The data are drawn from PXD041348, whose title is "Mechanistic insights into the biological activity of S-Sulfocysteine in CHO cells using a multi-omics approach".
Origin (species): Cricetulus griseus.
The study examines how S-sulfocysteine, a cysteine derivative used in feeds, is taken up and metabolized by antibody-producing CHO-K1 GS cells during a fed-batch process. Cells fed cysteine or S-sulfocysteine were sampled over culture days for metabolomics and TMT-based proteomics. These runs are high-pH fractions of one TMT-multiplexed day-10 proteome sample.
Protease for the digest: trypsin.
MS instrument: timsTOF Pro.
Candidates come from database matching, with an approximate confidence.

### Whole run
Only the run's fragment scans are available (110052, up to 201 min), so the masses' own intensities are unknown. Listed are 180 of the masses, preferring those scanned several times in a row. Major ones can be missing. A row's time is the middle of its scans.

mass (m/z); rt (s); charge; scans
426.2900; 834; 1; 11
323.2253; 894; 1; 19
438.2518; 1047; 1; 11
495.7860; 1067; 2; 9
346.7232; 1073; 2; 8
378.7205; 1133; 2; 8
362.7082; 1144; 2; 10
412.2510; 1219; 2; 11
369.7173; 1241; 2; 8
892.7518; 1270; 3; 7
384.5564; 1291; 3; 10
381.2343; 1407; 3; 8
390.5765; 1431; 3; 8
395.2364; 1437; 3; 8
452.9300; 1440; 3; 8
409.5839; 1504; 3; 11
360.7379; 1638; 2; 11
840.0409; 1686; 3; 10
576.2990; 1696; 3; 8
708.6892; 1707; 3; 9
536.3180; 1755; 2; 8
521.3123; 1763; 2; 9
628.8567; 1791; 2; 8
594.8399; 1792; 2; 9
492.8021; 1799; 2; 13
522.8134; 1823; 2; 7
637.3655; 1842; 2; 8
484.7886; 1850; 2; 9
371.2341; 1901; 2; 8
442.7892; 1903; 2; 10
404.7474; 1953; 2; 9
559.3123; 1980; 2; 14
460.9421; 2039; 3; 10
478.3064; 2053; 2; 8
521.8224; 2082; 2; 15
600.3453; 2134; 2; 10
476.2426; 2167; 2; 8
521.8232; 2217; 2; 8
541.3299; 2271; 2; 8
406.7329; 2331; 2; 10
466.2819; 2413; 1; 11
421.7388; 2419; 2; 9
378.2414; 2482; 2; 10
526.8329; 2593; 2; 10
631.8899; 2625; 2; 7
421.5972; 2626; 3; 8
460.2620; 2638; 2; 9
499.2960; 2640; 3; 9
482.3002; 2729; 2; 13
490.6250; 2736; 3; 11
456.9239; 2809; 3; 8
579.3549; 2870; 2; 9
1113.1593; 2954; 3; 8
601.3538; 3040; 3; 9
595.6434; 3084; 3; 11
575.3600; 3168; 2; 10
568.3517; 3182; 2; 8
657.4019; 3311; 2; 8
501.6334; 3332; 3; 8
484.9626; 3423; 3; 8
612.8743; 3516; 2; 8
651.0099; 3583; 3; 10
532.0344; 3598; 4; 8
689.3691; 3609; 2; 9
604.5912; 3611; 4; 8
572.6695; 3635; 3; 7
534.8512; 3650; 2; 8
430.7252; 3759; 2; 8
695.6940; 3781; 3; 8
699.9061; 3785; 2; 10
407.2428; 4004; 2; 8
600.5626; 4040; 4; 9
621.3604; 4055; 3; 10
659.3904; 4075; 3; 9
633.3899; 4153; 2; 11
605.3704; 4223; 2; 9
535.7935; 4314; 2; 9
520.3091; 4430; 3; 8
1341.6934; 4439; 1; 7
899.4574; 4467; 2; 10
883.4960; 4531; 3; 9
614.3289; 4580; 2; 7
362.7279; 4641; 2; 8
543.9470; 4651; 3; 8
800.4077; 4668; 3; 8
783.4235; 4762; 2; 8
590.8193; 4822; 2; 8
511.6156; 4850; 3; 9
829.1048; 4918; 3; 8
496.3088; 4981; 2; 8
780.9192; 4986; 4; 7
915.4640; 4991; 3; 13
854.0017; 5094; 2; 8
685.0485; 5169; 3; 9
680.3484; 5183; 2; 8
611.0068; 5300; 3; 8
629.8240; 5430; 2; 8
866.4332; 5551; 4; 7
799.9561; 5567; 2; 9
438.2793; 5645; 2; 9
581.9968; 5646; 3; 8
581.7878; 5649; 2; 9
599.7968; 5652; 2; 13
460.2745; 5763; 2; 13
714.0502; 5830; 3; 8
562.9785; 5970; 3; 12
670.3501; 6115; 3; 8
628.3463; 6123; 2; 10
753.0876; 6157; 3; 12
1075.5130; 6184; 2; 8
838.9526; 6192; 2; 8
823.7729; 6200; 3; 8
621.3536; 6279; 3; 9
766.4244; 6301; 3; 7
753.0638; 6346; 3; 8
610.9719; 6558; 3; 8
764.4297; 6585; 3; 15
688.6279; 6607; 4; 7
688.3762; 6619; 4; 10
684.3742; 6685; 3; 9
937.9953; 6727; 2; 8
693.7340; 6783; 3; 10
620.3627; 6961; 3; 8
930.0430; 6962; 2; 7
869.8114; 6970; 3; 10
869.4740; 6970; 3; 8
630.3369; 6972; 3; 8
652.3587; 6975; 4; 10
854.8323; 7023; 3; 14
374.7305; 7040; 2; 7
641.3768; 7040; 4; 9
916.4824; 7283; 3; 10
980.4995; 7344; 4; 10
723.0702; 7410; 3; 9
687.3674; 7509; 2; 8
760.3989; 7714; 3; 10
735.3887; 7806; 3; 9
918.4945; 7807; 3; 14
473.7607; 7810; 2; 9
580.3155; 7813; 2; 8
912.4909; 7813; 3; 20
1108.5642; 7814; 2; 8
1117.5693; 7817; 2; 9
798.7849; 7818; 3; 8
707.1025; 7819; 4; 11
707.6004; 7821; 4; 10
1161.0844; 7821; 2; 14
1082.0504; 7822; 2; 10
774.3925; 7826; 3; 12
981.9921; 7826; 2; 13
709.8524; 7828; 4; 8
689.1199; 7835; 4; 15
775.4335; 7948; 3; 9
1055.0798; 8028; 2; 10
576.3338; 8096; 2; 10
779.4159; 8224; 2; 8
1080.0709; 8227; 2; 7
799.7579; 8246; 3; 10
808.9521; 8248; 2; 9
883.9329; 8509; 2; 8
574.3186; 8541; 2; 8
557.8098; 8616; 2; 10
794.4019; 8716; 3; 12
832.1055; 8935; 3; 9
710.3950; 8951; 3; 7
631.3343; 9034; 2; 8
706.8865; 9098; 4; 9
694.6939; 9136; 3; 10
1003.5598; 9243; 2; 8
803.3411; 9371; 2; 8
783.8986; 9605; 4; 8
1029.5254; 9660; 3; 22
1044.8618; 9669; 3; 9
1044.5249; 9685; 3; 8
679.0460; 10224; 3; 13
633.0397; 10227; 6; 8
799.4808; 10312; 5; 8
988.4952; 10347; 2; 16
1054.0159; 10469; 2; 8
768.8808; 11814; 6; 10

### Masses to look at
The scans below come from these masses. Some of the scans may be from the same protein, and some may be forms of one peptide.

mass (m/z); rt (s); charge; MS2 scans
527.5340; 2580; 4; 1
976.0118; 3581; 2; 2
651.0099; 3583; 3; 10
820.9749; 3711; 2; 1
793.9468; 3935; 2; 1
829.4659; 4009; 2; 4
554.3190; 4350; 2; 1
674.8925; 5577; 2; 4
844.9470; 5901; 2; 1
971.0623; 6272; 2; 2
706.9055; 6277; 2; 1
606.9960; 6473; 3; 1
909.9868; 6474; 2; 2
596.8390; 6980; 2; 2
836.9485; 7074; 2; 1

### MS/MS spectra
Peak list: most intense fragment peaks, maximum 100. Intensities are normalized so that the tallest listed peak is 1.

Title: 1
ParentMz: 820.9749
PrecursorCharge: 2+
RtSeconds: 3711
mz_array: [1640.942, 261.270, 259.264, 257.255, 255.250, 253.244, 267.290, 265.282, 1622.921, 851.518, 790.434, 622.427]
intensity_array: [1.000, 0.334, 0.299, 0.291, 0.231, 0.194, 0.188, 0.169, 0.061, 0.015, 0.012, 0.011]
Assignments:
m/z 851.518: y5
m/z 790.434: b4
m/z 1640.942: p
Top hit: [TMTpro]-TQQQTELGK[TMTpro]
ID confidence: 60%
Next best: something else (prob. 40%)
Protein: Fructose-bisphosphate aldolase (Aldoa, A0A061IB69), if the peptide is right

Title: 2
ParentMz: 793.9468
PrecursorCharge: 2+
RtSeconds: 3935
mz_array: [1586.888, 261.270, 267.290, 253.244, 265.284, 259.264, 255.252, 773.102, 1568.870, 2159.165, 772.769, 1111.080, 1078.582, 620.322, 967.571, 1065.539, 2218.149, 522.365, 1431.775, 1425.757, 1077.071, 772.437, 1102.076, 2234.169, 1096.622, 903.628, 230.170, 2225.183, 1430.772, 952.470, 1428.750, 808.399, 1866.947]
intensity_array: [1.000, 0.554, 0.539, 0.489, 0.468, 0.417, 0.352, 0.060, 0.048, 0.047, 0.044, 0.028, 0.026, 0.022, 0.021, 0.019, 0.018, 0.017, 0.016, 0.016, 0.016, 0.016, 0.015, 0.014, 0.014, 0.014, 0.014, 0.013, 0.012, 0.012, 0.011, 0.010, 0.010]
Assignments:
m/z 522.365: y2 +AK[TMTpro]
m/z 967.571: y7
m/z 1096.622: y8 +E
m/z 620.322: b3 +[TMTpro]-ADE
m/z 808.399: b5 +ST
m/z 952.470: b7 +GS
m/z 1065.539: b8 +I
m/z 1586.888: p
Top hit: [TMTpro]-ADESTGSIAK[TMTpro]
ID confidence: 75%
Next best: something else (prob. 25%)
Protein: Fructose-bisphosphate aldolase (Aldoa, A0A061IB69), if the peptide is right

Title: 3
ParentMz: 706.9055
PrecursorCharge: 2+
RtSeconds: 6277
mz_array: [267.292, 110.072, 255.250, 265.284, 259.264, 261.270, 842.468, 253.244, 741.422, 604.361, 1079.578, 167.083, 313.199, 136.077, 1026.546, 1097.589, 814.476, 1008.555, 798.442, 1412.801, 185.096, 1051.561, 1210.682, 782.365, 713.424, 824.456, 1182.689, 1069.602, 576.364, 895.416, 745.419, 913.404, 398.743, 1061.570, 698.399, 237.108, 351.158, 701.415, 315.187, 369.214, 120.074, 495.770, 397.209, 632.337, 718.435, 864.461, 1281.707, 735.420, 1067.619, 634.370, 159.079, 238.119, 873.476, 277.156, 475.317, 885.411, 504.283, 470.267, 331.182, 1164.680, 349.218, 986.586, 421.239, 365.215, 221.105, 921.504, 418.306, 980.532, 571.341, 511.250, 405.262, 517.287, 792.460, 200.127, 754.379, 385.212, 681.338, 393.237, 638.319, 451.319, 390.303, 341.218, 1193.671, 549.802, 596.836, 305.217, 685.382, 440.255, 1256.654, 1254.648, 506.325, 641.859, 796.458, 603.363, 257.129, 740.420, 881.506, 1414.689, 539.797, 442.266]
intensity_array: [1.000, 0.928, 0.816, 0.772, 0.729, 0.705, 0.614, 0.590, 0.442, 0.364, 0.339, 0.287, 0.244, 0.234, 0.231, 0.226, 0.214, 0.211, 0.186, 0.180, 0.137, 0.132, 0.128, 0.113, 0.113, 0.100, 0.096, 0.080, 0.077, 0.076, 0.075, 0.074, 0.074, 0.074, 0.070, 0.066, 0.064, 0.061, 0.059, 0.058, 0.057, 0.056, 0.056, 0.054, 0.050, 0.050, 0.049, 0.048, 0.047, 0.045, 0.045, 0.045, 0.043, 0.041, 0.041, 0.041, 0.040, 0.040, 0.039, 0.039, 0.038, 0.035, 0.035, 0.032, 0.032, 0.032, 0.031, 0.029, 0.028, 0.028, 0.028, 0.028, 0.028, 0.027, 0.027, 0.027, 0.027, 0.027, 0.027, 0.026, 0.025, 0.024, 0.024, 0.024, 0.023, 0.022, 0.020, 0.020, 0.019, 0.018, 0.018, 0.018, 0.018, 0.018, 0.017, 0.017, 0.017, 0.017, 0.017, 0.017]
Assignments:
m/z 571.341: y6
m/z 418.306: b1 +[TMTpro]-I
m/z 475.317: b2 +G
m/z 604.361: b3 +E
m/z 741.422: b4 +H
m/z 842.468: b5 +T
m/z 470.267: b6++ +P
m/z 1026.546: b7 +S
m/z 1097.589: b8 +A
m/z 1210.682: b9 +L
m/z 1281.707: b10 +A
m/z 824.456: b5-H2O
m/z 921.504: b6-H2O
m/z 1008.555: b7-H2O
m/z 1079.578: b8-H2O
m/z 596.836: b9-H2O++
m/z 390.303: a1
m/z 576.364: a3
m/z 713.424: a4
m/z 814.476: a5
m/z 698.399: p-NH3++
m/z 1412.801: p
m/z 369.214: int PSAL
m/z 110.072: Imm-H
Top hit: [TMTpro]-IGEHTPSALAI
ID confidence: 99%
Next best: none close
Protein: Fructose-bisphosphate aldolase (Aldoa, A0A061IB69)

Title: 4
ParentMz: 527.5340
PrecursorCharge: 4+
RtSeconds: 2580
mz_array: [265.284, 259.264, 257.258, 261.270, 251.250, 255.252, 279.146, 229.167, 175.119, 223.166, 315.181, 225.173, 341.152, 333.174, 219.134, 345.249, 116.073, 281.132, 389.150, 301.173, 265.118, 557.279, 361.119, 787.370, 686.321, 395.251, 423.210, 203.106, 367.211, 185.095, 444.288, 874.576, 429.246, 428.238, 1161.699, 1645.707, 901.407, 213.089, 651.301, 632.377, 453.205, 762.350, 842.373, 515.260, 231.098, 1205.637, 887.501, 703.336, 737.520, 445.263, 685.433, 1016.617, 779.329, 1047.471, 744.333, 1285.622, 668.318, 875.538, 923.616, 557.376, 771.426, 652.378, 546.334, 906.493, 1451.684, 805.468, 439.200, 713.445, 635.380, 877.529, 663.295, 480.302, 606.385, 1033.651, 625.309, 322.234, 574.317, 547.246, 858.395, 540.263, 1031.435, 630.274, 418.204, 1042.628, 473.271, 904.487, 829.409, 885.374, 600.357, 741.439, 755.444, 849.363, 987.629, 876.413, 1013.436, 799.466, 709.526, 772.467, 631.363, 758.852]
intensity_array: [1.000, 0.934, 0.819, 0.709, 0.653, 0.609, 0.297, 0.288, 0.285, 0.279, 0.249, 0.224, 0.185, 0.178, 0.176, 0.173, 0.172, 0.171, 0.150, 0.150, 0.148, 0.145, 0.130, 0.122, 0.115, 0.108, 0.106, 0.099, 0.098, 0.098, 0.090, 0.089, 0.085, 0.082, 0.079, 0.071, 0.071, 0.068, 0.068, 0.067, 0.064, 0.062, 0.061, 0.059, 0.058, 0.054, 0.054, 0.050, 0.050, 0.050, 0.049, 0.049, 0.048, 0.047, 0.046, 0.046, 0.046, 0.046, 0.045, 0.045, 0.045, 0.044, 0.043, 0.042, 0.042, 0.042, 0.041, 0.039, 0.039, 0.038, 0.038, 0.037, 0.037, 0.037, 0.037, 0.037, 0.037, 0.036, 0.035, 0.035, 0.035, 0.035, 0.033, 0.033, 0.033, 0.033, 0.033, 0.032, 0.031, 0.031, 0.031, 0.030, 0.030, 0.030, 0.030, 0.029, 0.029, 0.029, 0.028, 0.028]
Assignments:
m/z 175.119: y1 +R
m/z 445.263: y3 +NR
m/z 574.317: y4 +E
m/z 703.336: y5 +E
m/z 1047.471: y8 +ENT
m/z 395.251: b4++
m/z 480.302: b6++ +IG
m/z 652.378: b9++ +TEN
m/z 428.238: y3-NH3
m/z 557.279: y4-NH3
m/z 279.146: y4-NH3++
m/z 686.321: y5-NH3
m/z 787.370: y6-NH3
m/z 901.407: y7-NH3
m/z 651.301: y11-NH3++
m/z 758.852: y13-NH3++
m/z 557.376: b2-NH3
m/z 685.433: b3-NH3
m/z 772.467: b4-NH3
m/z 1042.628: b7-H2O
Top hit: [TMTpro]-RLQSIGTENTEENRR
ID confidence: 90%
Next best: none close
Protein: Fructose-bisphosphate aldolase (Aldoa, A0A061IB69)

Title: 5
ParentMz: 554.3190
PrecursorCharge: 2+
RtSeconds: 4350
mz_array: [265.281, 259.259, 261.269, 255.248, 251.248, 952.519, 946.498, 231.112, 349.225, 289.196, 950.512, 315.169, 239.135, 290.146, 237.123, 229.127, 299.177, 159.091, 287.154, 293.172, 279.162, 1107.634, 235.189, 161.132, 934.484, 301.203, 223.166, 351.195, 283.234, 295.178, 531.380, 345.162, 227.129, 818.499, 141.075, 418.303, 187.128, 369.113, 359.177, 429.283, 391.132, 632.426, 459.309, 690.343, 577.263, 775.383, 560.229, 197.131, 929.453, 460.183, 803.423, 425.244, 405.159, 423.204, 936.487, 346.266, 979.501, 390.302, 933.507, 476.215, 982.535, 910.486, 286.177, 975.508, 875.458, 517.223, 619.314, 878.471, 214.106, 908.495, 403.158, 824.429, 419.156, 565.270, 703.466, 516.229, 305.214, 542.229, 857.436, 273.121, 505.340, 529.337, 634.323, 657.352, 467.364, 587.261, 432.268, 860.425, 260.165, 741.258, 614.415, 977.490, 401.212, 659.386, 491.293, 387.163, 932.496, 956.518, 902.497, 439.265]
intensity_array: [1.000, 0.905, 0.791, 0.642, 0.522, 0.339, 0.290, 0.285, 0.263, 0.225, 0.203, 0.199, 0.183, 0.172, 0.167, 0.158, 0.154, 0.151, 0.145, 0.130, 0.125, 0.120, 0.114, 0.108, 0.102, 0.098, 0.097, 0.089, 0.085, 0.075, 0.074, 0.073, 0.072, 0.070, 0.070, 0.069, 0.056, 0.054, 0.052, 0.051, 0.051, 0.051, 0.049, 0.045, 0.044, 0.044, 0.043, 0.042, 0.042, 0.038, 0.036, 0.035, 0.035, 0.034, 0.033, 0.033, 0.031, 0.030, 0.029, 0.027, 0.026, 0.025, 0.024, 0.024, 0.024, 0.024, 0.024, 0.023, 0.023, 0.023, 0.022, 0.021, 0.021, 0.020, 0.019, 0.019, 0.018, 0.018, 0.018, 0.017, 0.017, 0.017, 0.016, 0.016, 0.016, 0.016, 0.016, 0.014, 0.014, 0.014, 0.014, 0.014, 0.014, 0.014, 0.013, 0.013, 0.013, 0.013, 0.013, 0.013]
Assignments:
m/z 290.146: y2 +DR
m/z 476.215: y4 +AD
m/z 577.263: y5 +T
m/z 690.343: y6 +L
m/z 418.303: b1 +[TMTpro]-L
m/z 531.380: b2 +L
m/z 632.426: b3 +T
m/z 703.466: b4 +A
m/z 818.499: b5 +D
m/z 933.507: b6 +D
m/z 273.121: y2-NH3
m/z 387.163: y3-H2O
m/z 560.229: y5-NH3
m/z 614.415: b3-H2O
m/z 390.302: a1
m/z 1107.634: p
m/z 305.214: tag ion
Top hit: [TMTpro]-LLTADDR
ID confidence: 70%
Next best: something else (prob. 30%)
Protein: Fructose-bisphosphate aldolase (Aldoa, A0A061IB69), if the peptide is right

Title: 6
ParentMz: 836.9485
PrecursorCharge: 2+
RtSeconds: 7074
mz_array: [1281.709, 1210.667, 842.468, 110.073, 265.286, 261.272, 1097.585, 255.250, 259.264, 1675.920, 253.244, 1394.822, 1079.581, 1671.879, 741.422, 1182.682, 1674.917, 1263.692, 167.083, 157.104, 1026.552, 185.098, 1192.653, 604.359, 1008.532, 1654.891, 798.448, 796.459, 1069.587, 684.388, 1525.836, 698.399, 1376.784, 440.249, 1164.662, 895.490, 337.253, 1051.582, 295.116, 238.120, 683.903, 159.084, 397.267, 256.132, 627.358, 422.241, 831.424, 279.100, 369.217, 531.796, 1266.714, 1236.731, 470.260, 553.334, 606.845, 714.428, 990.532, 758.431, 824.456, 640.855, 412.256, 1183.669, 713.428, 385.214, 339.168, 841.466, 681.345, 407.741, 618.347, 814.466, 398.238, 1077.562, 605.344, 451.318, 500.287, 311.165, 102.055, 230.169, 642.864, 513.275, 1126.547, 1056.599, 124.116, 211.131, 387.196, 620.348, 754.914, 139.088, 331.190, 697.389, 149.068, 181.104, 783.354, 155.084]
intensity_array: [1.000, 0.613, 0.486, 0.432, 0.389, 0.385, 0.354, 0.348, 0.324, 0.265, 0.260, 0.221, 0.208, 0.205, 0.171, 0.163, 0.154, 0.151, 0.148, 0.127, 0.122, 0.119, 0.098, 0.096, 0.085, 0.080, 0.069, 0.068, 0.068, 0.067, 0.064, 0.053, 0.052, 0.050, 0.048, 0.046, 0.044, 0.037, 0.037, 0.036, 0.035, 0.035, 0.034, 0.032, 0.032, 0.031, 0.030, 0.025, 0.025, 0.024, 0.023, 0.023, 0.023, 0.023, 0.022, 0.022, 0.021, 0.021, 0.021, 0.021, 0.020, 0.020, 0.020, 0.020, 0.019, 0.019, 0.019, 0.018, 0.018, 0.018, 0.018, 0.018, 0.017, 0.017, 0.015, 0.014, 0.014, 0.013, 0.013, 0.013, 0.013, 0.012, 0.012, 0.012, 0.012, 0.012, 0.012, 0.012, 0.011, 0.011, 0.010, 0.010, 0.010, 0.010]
Relative to scan 3, the neutral mass is about 260.09 Da heavier. Recurring here: scan 3's b3, b4, b5, b6++, b7, b8, b9 and b10. Moved by the same mass: scan 3's y6 to 831.424 (y8 here).
Assignments:
m/z 279.100: y2 +ME
m/z 831.424: y8
m/z 604.359: b3 +[TMTpro]-IGE
m/z 741.422: b4 +H
m/z 842.468: b5 +T
m/z 470.260: b6++ +P
m/z 1026.552: b7 +S
m/z 1097.585: b8 +A
m/z 1210.667: b9 +L
m/z 1281.709: b10 +A
m/z 1525.836: b12 +IM
m/z 824.456: b5-H2O
m/z 1008.532: b7-H2O
m/z 1079.581: b8-H2O
m/z 1192.653: b9-H2O
m/z 1263.692: b10-H2O
m/z 1376.784: b11-H2O
m/z 713.428: a4
m/z 814.466: a5
m/z 1069.587: a8
m/z 1182.682: a9
m/z 440.249: int PSALA
m/z 553.334: int PSALAI
m/z 102.055: Imm-E
m/z 110.073: Imm-H
Top hit: [TMTpro]-IGEHTPSALAIME
ID confidence: 99%
Next best: none close
Protein: Fructose-bisphosphate aldolase (Aldoa, A0A061IB69)

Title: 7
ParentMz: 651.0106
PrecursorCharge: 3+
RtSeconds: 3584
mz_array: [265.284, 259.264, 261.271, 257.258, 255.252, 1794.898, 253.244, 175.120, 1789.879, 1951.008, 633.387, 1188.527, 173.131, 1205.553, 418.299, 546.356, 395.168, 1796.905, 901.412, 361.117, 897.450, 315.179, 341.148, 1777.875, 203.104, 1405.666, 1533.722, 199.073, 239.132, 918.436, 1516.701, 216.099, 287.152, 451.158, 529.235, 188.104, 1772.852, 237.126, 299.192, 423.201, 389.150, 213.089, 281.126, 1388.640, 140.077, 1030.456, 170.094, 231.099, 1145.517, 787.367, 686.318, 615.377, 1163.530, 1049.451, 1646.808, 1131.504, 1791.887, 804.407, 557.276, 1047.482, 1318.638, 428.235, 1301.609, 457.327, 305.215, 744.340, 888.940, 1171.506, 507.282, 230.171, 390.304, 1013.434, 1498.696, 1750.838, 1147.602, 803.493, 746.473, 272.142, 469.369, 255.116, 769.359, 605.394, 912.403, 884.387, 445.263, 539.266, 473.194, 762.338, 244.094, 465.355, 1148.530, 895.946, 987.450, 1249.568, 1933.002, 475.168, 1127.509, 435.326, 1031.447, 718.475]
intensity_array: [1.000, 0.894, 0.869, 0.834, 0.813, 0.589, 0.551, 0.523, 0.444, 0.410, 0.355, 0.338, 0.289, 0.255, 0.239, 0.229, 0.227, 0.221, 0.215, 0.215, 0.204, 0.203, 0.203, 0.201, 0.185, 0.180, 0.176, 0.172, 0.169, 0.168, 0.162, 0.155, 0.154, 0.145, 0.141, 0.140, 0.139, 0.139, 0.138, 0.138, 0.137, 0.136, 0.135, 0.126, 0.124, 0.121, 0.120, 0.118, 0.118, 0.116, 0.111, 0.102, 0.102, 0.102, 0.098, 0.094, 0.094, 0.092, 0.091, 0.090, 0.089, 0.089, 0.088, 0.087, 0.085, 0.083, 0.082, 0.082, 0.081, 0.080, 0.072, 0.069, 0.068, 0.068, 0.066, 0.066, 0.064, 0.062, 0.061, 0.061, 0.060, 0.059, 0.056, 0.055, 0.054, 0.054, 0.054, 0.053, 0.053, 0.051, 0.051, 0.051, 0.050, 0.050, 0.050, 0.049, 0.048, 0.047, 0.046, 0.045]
Compared with scan 4, the neutral mass is about 156.10 Da lighter. The peaks in common include that scan's y1, y3 and y8.
Assignments:
m/z 175.120: y1 +R
m/z 445.263: y3 +NR
m/z 918.436: y7
m/z 1047.482: y8 +E
m/z 1148.530: y9 +T
m/z 1205.553: y10 +G
m/z 1318.638: y11 +I
m/z 1405.666: y12 +S
m/z 1533.722: y13 +Q
m/z 418.299: b1 +[TMTpro]-L
m/z 546.356: b2 +Q
m/z 633.387: b3 +S
m/z 746.473: b4 +I
m/z 803.493: b5 +G
m/z 428.235: y3-NH3
m/z 557.276: y4-NH3
m/z 686.318: y5-NH3
m/z 787.367: y6-NH3
m/z 901.412: y7-NH3
m/z 1030.456: y8-NH3
m/z 1131.504: y9-NH3
m/z 1188.527: y10-NH3
m/z 1301.609: y11-NH3
m/z 1388.640: y12-NH3
m/z 1516.701: y13-NH3
m/z 615.377: b3-H2O
m/z 390.304: a1
m/z 605.394: a3
m/z 718.475: a4
m/z 1951.008: p
m/z 529.235: int EENR
m/z 305.215: tag ion
Top hit: [TMTpro]-LQSIGTENTEENRR
ID confidence: 99%
Next best: none close
Protein: Fructose-bisphosphate aldolase (Aldoa, A0A061IB69)

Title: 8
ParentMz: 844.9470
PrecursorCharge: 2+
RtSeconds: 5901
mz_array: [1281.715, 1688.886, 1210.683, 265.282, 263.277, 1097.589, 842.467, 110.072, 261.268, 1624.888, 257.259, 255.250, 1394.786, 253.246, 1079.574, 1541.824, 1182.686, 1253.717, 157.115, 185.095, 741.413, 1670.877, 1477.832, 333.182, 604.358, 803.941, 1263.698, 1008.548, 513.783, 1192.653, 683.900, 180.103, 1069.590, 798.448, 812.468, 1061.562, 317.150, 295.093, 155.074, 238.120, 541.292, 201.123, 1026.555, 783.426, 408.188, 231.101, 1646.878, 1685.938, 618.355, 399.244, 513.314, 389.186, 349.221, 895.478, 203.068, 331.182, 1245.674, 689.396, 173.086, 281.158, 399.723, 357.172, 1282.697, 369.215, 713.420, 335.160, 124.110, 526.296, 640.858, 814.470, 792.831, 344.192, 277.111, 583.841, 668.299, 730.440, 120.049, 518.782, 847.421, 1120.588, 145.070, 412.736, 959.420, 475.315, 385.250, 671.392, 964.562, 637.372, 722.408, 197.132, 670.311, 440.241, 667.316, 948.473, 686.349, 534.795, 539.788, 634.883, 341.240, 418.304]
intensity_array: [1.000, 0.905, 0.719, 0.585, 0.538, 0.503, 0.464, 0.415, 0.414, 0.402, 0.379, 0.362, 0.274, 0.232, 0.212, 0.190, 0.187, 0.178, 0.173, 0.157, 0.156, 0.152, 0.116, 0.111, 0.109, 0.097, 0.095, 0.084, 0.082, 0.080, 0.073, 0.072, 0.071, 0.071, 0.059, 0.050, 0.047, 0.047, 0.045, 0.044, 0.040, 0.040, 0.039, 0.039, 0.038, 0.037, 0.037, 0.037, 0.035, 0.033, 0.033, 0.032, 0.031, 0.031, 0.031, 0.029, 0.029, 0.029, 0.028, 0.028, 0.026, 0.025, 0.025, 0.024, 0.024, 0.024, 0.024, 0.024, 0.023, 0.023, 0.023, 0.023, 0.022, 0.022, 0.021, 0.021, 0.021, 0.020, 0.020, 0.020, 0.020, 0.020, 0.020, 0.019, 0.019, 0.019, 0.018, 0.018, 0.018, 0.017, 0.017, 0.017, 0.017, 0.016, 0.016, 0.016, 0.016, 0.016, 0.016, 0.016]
Compared with scan 6, the neutral mass is about 16.00 Da heavier. Recurring here: that scan's b3, b4, b5, b7, b8, b9 and b10. Moved by the same mass: scan 6's b12 to 1541.824, y2 to 295.093, y8 to 847.421.
Assignments:
m/z 295.093: y2 +M[Oxidation]E
m/z 408.188: y3 +I
m/z 847.421: y8
m/z 948.473: y9 +T
m/z 418.304: b1 +[TMTpro]-I
m/z 475.315: b2 +G
m/z 604.358: b3 +E
m/z 741.413: b4 +H
m/z 842.467: b5 +T
m/z 1026.555: b7 +PS
m/z 513.783: b7++
m/z 1097.589: b8 +A
m/z 1210.683: b9 +L
m/z 1281.715: b10 +A
m/z 1394.786: b11 +I
m/z 1541.824: b12 +M[Oxidation]
m/z 783.426: y8-CH4SO
m/z 1008.548: b7-H2O
m/z 1079.574: b8-H2O
m/z 1192.653: b9-H2O
m/z 1263.698: b10-H2O
m/z 1477.832: b12-CH4SO
m/z 713.420: a4
m/z 814.470: a5
m/z 1069.590: a8
m/z 1253.717: a10
m/z 1688.886: p
m/z 369.215: int PSAL
m/z 110.072: Imm-H
Top hit: [TMTpro]-IGEHTPSALAIM[Oxidation]E
ID confidence: 99%
Next best: none close
Protein: Fructose-bisphosphate aldolase (Aldoa, A0A061IB69)

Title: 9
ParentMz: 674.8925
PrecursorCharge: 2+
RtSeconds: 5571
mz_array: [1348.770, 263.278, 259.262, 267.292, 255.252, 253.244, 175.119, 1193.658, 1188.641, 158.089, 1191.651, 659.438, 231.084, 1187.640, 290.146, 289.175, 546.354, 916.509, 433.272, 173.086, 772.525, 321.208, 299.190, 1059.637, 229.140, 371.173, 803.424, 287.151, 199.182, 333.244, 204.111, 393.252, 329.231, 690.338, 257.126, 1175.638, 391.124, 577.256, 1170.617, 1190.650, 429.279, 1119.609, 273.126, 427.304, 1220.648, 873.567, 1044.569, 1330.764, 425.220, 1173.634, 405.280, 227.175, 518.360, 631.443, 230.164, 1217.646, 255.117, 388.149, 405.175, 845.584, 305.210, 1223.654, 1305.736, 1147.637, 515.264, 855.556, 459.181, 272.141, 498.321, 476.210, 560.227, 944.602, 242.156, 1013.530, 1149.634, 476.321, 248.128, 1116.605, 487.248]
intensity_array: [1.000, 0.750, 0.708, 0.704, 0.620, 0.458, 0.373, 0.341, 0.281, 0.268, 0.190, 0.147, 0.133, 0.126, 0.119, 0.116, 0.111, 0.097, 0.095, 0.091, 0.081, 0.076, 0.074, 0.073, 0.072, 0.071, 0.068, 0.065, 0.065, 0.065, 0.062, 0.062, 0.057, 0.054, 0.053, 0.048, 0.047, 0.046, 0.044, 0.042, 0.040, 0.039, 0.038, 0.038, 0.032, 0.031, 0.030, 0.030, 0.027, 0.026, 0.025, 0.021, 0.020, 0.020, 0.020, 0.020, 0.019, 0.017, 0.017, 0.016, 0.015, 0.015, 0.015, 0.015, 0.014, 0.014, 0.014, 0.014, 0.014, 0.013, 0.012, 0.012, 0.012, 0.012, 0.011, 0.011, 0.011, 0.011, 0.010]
Assignments:
m/z 175.119: y1 +R
m/z 290.146: y2 +D
m/z 405.175: y3 +D
m/z 476.210: y4 +A
m/z 577.256: y5 +T
m/z 690.338: y6 +L
m/z 803.424: y7 +L
m/z 916.509: y8 +L
m/z 433.272: b1 +[TMTpro]-Q
m/z 546.354: b2 +L
m/z 659.438: b3 +L
m/z 772.525: b4 +L
m/z 873.567: b5 +T
m/z 944.602: b6 +A
m/z 1059.637: b7 +D
m/z 388.149: y3-NH3
m/z 459.181: y4-NH3
m/z 560.227: y5-NH3
m/z 855.556: b5-H2O
m/z 405.280: a1
m/z 518.360: a2
m/z 631.443: a3
m/z 1348.770: p
Top hit: [TMTpro]-QLLLTADDR
ID confidence: 99%
Next best: none close
Protein: Fructose-bisphosphate aldolase (Aldoa, A0A061IB69)

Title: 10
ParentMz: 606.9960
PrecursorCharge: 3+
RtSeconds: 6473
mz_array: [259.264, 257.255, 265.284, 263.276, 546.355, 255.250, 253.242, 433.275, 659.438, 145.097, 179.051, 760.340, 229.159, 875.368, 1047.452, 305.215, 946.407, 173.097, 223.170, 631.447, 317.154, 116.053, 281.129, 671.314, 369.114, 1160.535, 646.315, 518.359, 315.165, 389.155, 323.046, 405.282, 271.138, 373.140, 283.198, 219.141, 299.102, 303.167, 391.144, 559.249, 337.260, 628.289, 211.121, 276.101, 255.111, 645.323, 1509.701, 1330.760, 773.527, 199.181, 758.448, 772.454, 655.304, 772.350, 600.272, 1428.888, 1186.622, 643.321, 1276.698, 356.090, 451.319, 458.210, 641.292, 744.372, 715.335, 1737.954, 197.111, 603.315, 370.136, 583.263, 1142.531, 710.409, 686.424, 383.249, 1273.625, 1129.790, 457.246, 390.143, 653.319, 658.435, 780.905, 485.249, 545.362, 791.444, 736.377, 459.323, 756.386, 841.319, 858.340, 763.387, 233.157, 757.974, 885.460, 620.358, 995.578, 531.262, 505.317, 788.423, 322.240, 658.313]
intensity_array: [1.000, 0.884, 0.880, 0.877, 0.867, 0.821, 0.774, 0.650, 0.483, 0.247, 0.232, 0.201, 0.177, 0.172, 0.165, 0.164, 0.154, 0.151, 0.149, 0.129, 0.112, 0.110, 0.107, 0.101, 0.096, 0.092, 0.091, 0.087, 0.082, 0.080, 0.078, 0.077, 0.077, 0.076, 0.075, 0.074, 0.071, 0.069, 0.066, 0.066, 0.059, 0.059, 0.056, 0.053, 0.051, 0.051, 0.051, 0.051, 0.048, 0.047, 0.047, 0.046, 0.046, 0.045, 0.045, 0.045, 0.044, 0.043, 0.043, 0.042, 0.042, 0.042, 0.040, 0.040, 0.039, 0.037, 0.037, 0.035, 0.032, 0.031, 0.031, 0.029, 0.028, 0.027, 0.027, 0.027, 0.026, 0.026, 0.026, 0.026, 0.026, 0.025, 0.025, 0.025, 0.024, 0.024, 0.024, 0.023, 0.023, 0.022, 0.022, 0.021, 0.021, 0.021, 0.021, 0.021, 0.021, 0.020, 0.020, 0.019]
Compared with scan 9, the neutral mass is about 470.20 Da heavier. Shared peaks include scan 9's b1, b2 and b3. Shifted by that mass: scan 9's y1 to 645.323 (y5 here), y2 to 760.340 (y6 here), y3 to 875.368 (y7 here), y4 to 946.407 (y8 here), y5 to 1047.452 (y9 here).
Assignments:
m/z 179.051: y1 +C[Carbamidomethyl]
m/z 276.101: y2 +P
m/z 390.143: y3 +N
m/z 645.323: y5 +RV
m/z 760.340: y6 +D
m/z 875.368: y7 +D
m/z 946.407: y8 +A
m/z 1047.452: y9 +T
m/z 1160.535: y10 +L
m/z 1273.625: y11 +L
m/z 433.275: b1 +[TMTpro]-Q
m/z 546.355: b2 +L
m/z 659.438: b3 +L
m/z 1330.760: b9
m/z 772.454: b11++ +VN
m/z 628.289: y5-NH3
m/z 858.340: y7-NH3
m/z 1142.531: y10-H2O
m/z 405.282: a1
m/z 518.359: a2
m/z 631.447: a3
m/z 485.249: int DRVN
m/z 305.215: tag ion
Top hit: [TMTpro]-QLLLTADDRVNPC[Carbamidomethyl]
ID confidence: 99%
Next best: none close
Protein: Fructose-bisphosphate aldolase (Aldoa, A0A061IB69)

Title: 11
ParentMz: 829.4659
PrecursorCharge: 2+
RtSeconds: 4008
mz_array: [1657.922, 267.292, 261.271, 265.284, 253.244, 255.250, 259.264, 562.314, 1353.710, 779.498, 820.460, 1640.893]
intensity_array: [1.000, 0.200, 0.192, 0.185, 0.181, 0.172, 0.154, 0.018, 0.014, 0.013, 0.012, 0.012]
Assignments:
m/z 779.498: y5
m/z 562.314: b3 +[TMTpro]-AAD
m/z 820.460: p-H2O++
m/z 1657.922: p
Top hit: [TMTpro]-AADESTGSIAK[TMTpro]
ID confidence: 60%
Next best: something else (prob. 40%)
Protein: Fructose-bisphosphate aldolase (Aldoa, A0A061IB69), if the peptide is right

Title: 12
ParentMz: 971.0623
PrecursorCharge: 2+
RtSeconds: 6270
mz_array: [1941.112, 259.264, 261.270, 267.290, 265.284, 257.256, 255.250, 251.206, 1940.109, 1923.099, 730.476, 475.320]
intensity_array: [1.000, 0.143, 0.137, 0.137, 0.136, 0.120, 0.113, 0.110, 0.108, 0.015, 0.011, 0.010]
Assignments:
m/z 475.320: b2 +[TMTpro]-GI
m/z 730.476: b5 +LAA
m/z 1941.112: p
Top hit: [TMTpro]-GILAADESTGSIAK[TMTpro]
ID confidence: 60%
Next best: something else (prob. 40%)
Protein: Fructose-bisphosphate aldolase (Aldoa, A0A061IB69), if the peptide is right

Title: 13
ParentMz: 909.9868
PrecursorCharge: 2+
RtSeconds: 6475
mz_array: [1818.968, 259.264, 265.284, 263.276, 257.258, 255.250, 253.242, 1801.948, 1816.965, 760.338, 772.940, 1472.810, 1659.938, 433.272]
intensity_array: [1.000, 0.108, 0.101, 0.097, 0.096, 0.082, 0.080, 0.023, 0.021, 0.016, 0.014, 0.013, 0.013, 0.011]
Assignments:
m/z 760.338: y6
m/z 433.272: b1 +[TMTpro]-Q
m/z 1818.968: p
Top hit: [TMTpro]-QLLLTADDRVNPC[Carbamidomethyl]
ID confidence: 60%
Next best: something else (prob. 40%)
Protein: Fructose-bisphosphate aldolase (Aldoa, A0A061IB69), if the peptide is right

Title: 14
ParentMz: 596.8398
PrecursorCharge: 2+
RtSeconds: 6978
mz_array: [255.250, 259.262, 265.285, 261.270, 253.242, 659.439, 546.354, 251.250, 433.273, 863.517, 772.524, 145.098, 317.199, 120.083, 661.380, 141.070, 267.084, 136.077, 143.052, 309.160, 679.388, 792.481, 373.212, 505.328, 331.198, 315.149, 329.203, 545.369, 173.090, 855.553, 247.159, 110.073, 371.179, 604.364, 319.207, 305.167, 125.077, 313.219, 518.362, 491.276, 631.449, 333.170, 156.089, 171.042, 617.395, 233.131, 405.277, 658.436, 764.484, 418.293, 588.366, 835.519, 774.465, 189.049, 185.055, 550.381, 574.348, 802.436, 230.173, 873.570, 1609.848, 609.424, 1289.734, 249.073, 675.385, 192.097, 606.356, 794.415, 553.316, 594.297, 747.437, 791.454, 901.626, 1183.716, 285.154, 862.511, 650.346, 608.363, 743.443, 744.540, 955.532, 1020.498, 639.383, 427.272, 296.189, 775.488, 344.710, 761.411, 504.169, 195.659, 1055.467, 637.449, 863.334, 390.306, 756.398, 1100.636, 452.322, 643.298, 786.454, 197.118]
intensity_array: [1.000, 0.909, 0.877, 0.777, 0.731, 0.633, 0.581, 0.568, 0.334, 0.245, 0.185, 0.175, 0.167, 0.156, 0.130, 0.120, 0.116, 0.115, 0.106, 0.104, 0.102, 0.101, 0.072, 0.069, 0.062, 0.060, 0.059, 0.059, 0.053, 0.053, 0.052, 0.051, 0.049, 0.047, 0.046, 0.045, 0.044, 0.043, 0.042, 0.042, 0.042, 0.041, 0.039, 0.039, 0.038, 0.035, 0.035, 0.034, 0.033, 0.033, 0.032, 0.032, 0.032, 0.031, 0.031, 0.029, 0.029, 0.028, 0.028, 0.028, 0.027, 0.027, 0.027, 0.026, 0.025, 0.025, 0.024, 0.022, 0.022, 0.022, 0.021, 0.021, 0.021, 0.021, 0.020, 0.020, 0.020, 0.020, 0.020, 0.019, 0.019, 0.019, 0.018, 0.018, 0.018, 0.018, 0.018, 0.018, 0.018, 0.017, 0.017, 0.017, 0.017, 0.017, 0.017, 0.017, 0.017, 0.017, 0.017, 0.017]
Relative to scan 9, the neutral mass is about 156.11 Da lighter. Shared peaks include that scan's b1, b2, b3, b4 and b5. Moved by the same mass: that scan's y3 to 249.073 (y2 here).
Assignments:
m/z 249.073: y2 +DD
m/z 433.273: b1 +[TMTpro]-Q
m/z 546.354: b2 +L
m/z 659.439: b3 +L
m/z 772.524: b4 +L
m/z 873.570: b5 +T
m/z 855.553: b5-H2O
m/z 405.277: a1
m/z 518.362: a2
m/z 631.449: a3
Top hit: [TMTpro]-QLLLTADD
ID confidence: 95%
Next best: none close
Protein: Fructose-bisphosphate aldolase (Aldoa, A0A061IB69)

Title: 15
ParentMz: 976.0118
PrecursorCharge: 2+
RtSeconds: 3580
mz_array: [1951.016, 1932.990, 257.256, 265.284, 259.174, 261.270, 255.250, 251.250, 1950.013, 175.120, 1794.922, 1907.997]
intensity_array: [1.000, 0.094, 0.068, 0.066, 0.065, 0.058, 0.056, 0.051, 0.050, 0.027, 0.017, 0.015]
Assignments:
m/z 175.120: y1 +R
m/z 1951.016: p
Top hit: [TMTpro]-LQSIGTENTEENRR
ID confidence: 60%
Next best: something else (prob. 40%)
Protein: Fructose-bisphosphate aldolase (Aldoa, A0A061IB69), if the peptide is right

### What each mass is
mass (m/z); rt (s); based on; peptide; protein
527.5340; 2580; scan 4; [TMTpro]-RLQSIGTENTEENRR; Aldoa
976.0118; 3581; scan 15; [TMTpro]-LQSIGTENTEENRR (uncertain); Aldoa, if the peptide is right
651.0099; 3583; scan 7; [TMTpro]-LQSIGTENTEENRR; Aldoa
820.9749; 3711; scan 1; [TMTpro]-TQQQTELGK[TMTpro] (uncertain); Aldoa, if the peptide is right
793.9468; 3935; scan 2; [TMTpro]-ADESTGSIAK[TMTpro] (uncertain); Aldoa, if the peptide is right
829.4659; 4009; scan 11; [TMTpro]-AADESTGSIAK[TMTpro] (uncertain); Aldoa, if the peptide is right
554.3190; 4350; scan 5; [TMTpro]-LLTADDR (uncertain); Aldoa, if the peptide is right
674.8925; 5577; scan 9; [TMTpro]-QLLLTADDR; Aldoa
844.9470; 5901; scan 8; [TMTpro]-IGEHTPSALAIM[Oxidation]E; Aldoa
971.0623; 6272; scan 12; [TMTpro]-GILAADESTGSIAK[TMTpro] (uncertain); Aldoa, if the peptide is right
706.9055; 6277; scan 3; [TMTpro]-IGEHTPSALAI; Aldoa
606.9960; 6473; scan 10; [TMTpro]-QLLLTADDRVNPC[Carbamidomethyl]; Aldoa
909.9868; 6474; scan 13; [TMTpro]-QLLLTADDRVNPC[Carbamidomethyl] (uncertain); Aldoa, if the peptide is right
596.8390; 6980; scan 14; [TMTpro]-QLLLTADD; Aldoa
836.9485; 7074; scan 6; [TMTpro]-IGEHTPSALAIME; Aldoa

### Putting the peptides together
- Scans 3, 4, 6, 7, 8, 9, 10 and 14: 7 peptides of Fructose-bisphosphate aldolase (Aldoa, A0A061IB69). These scans cover residues 97-111, 115-127 and 208-220 of its 418 residues. Scans 1, 2, 5, 11, 12, 13 and 15 may belong here too.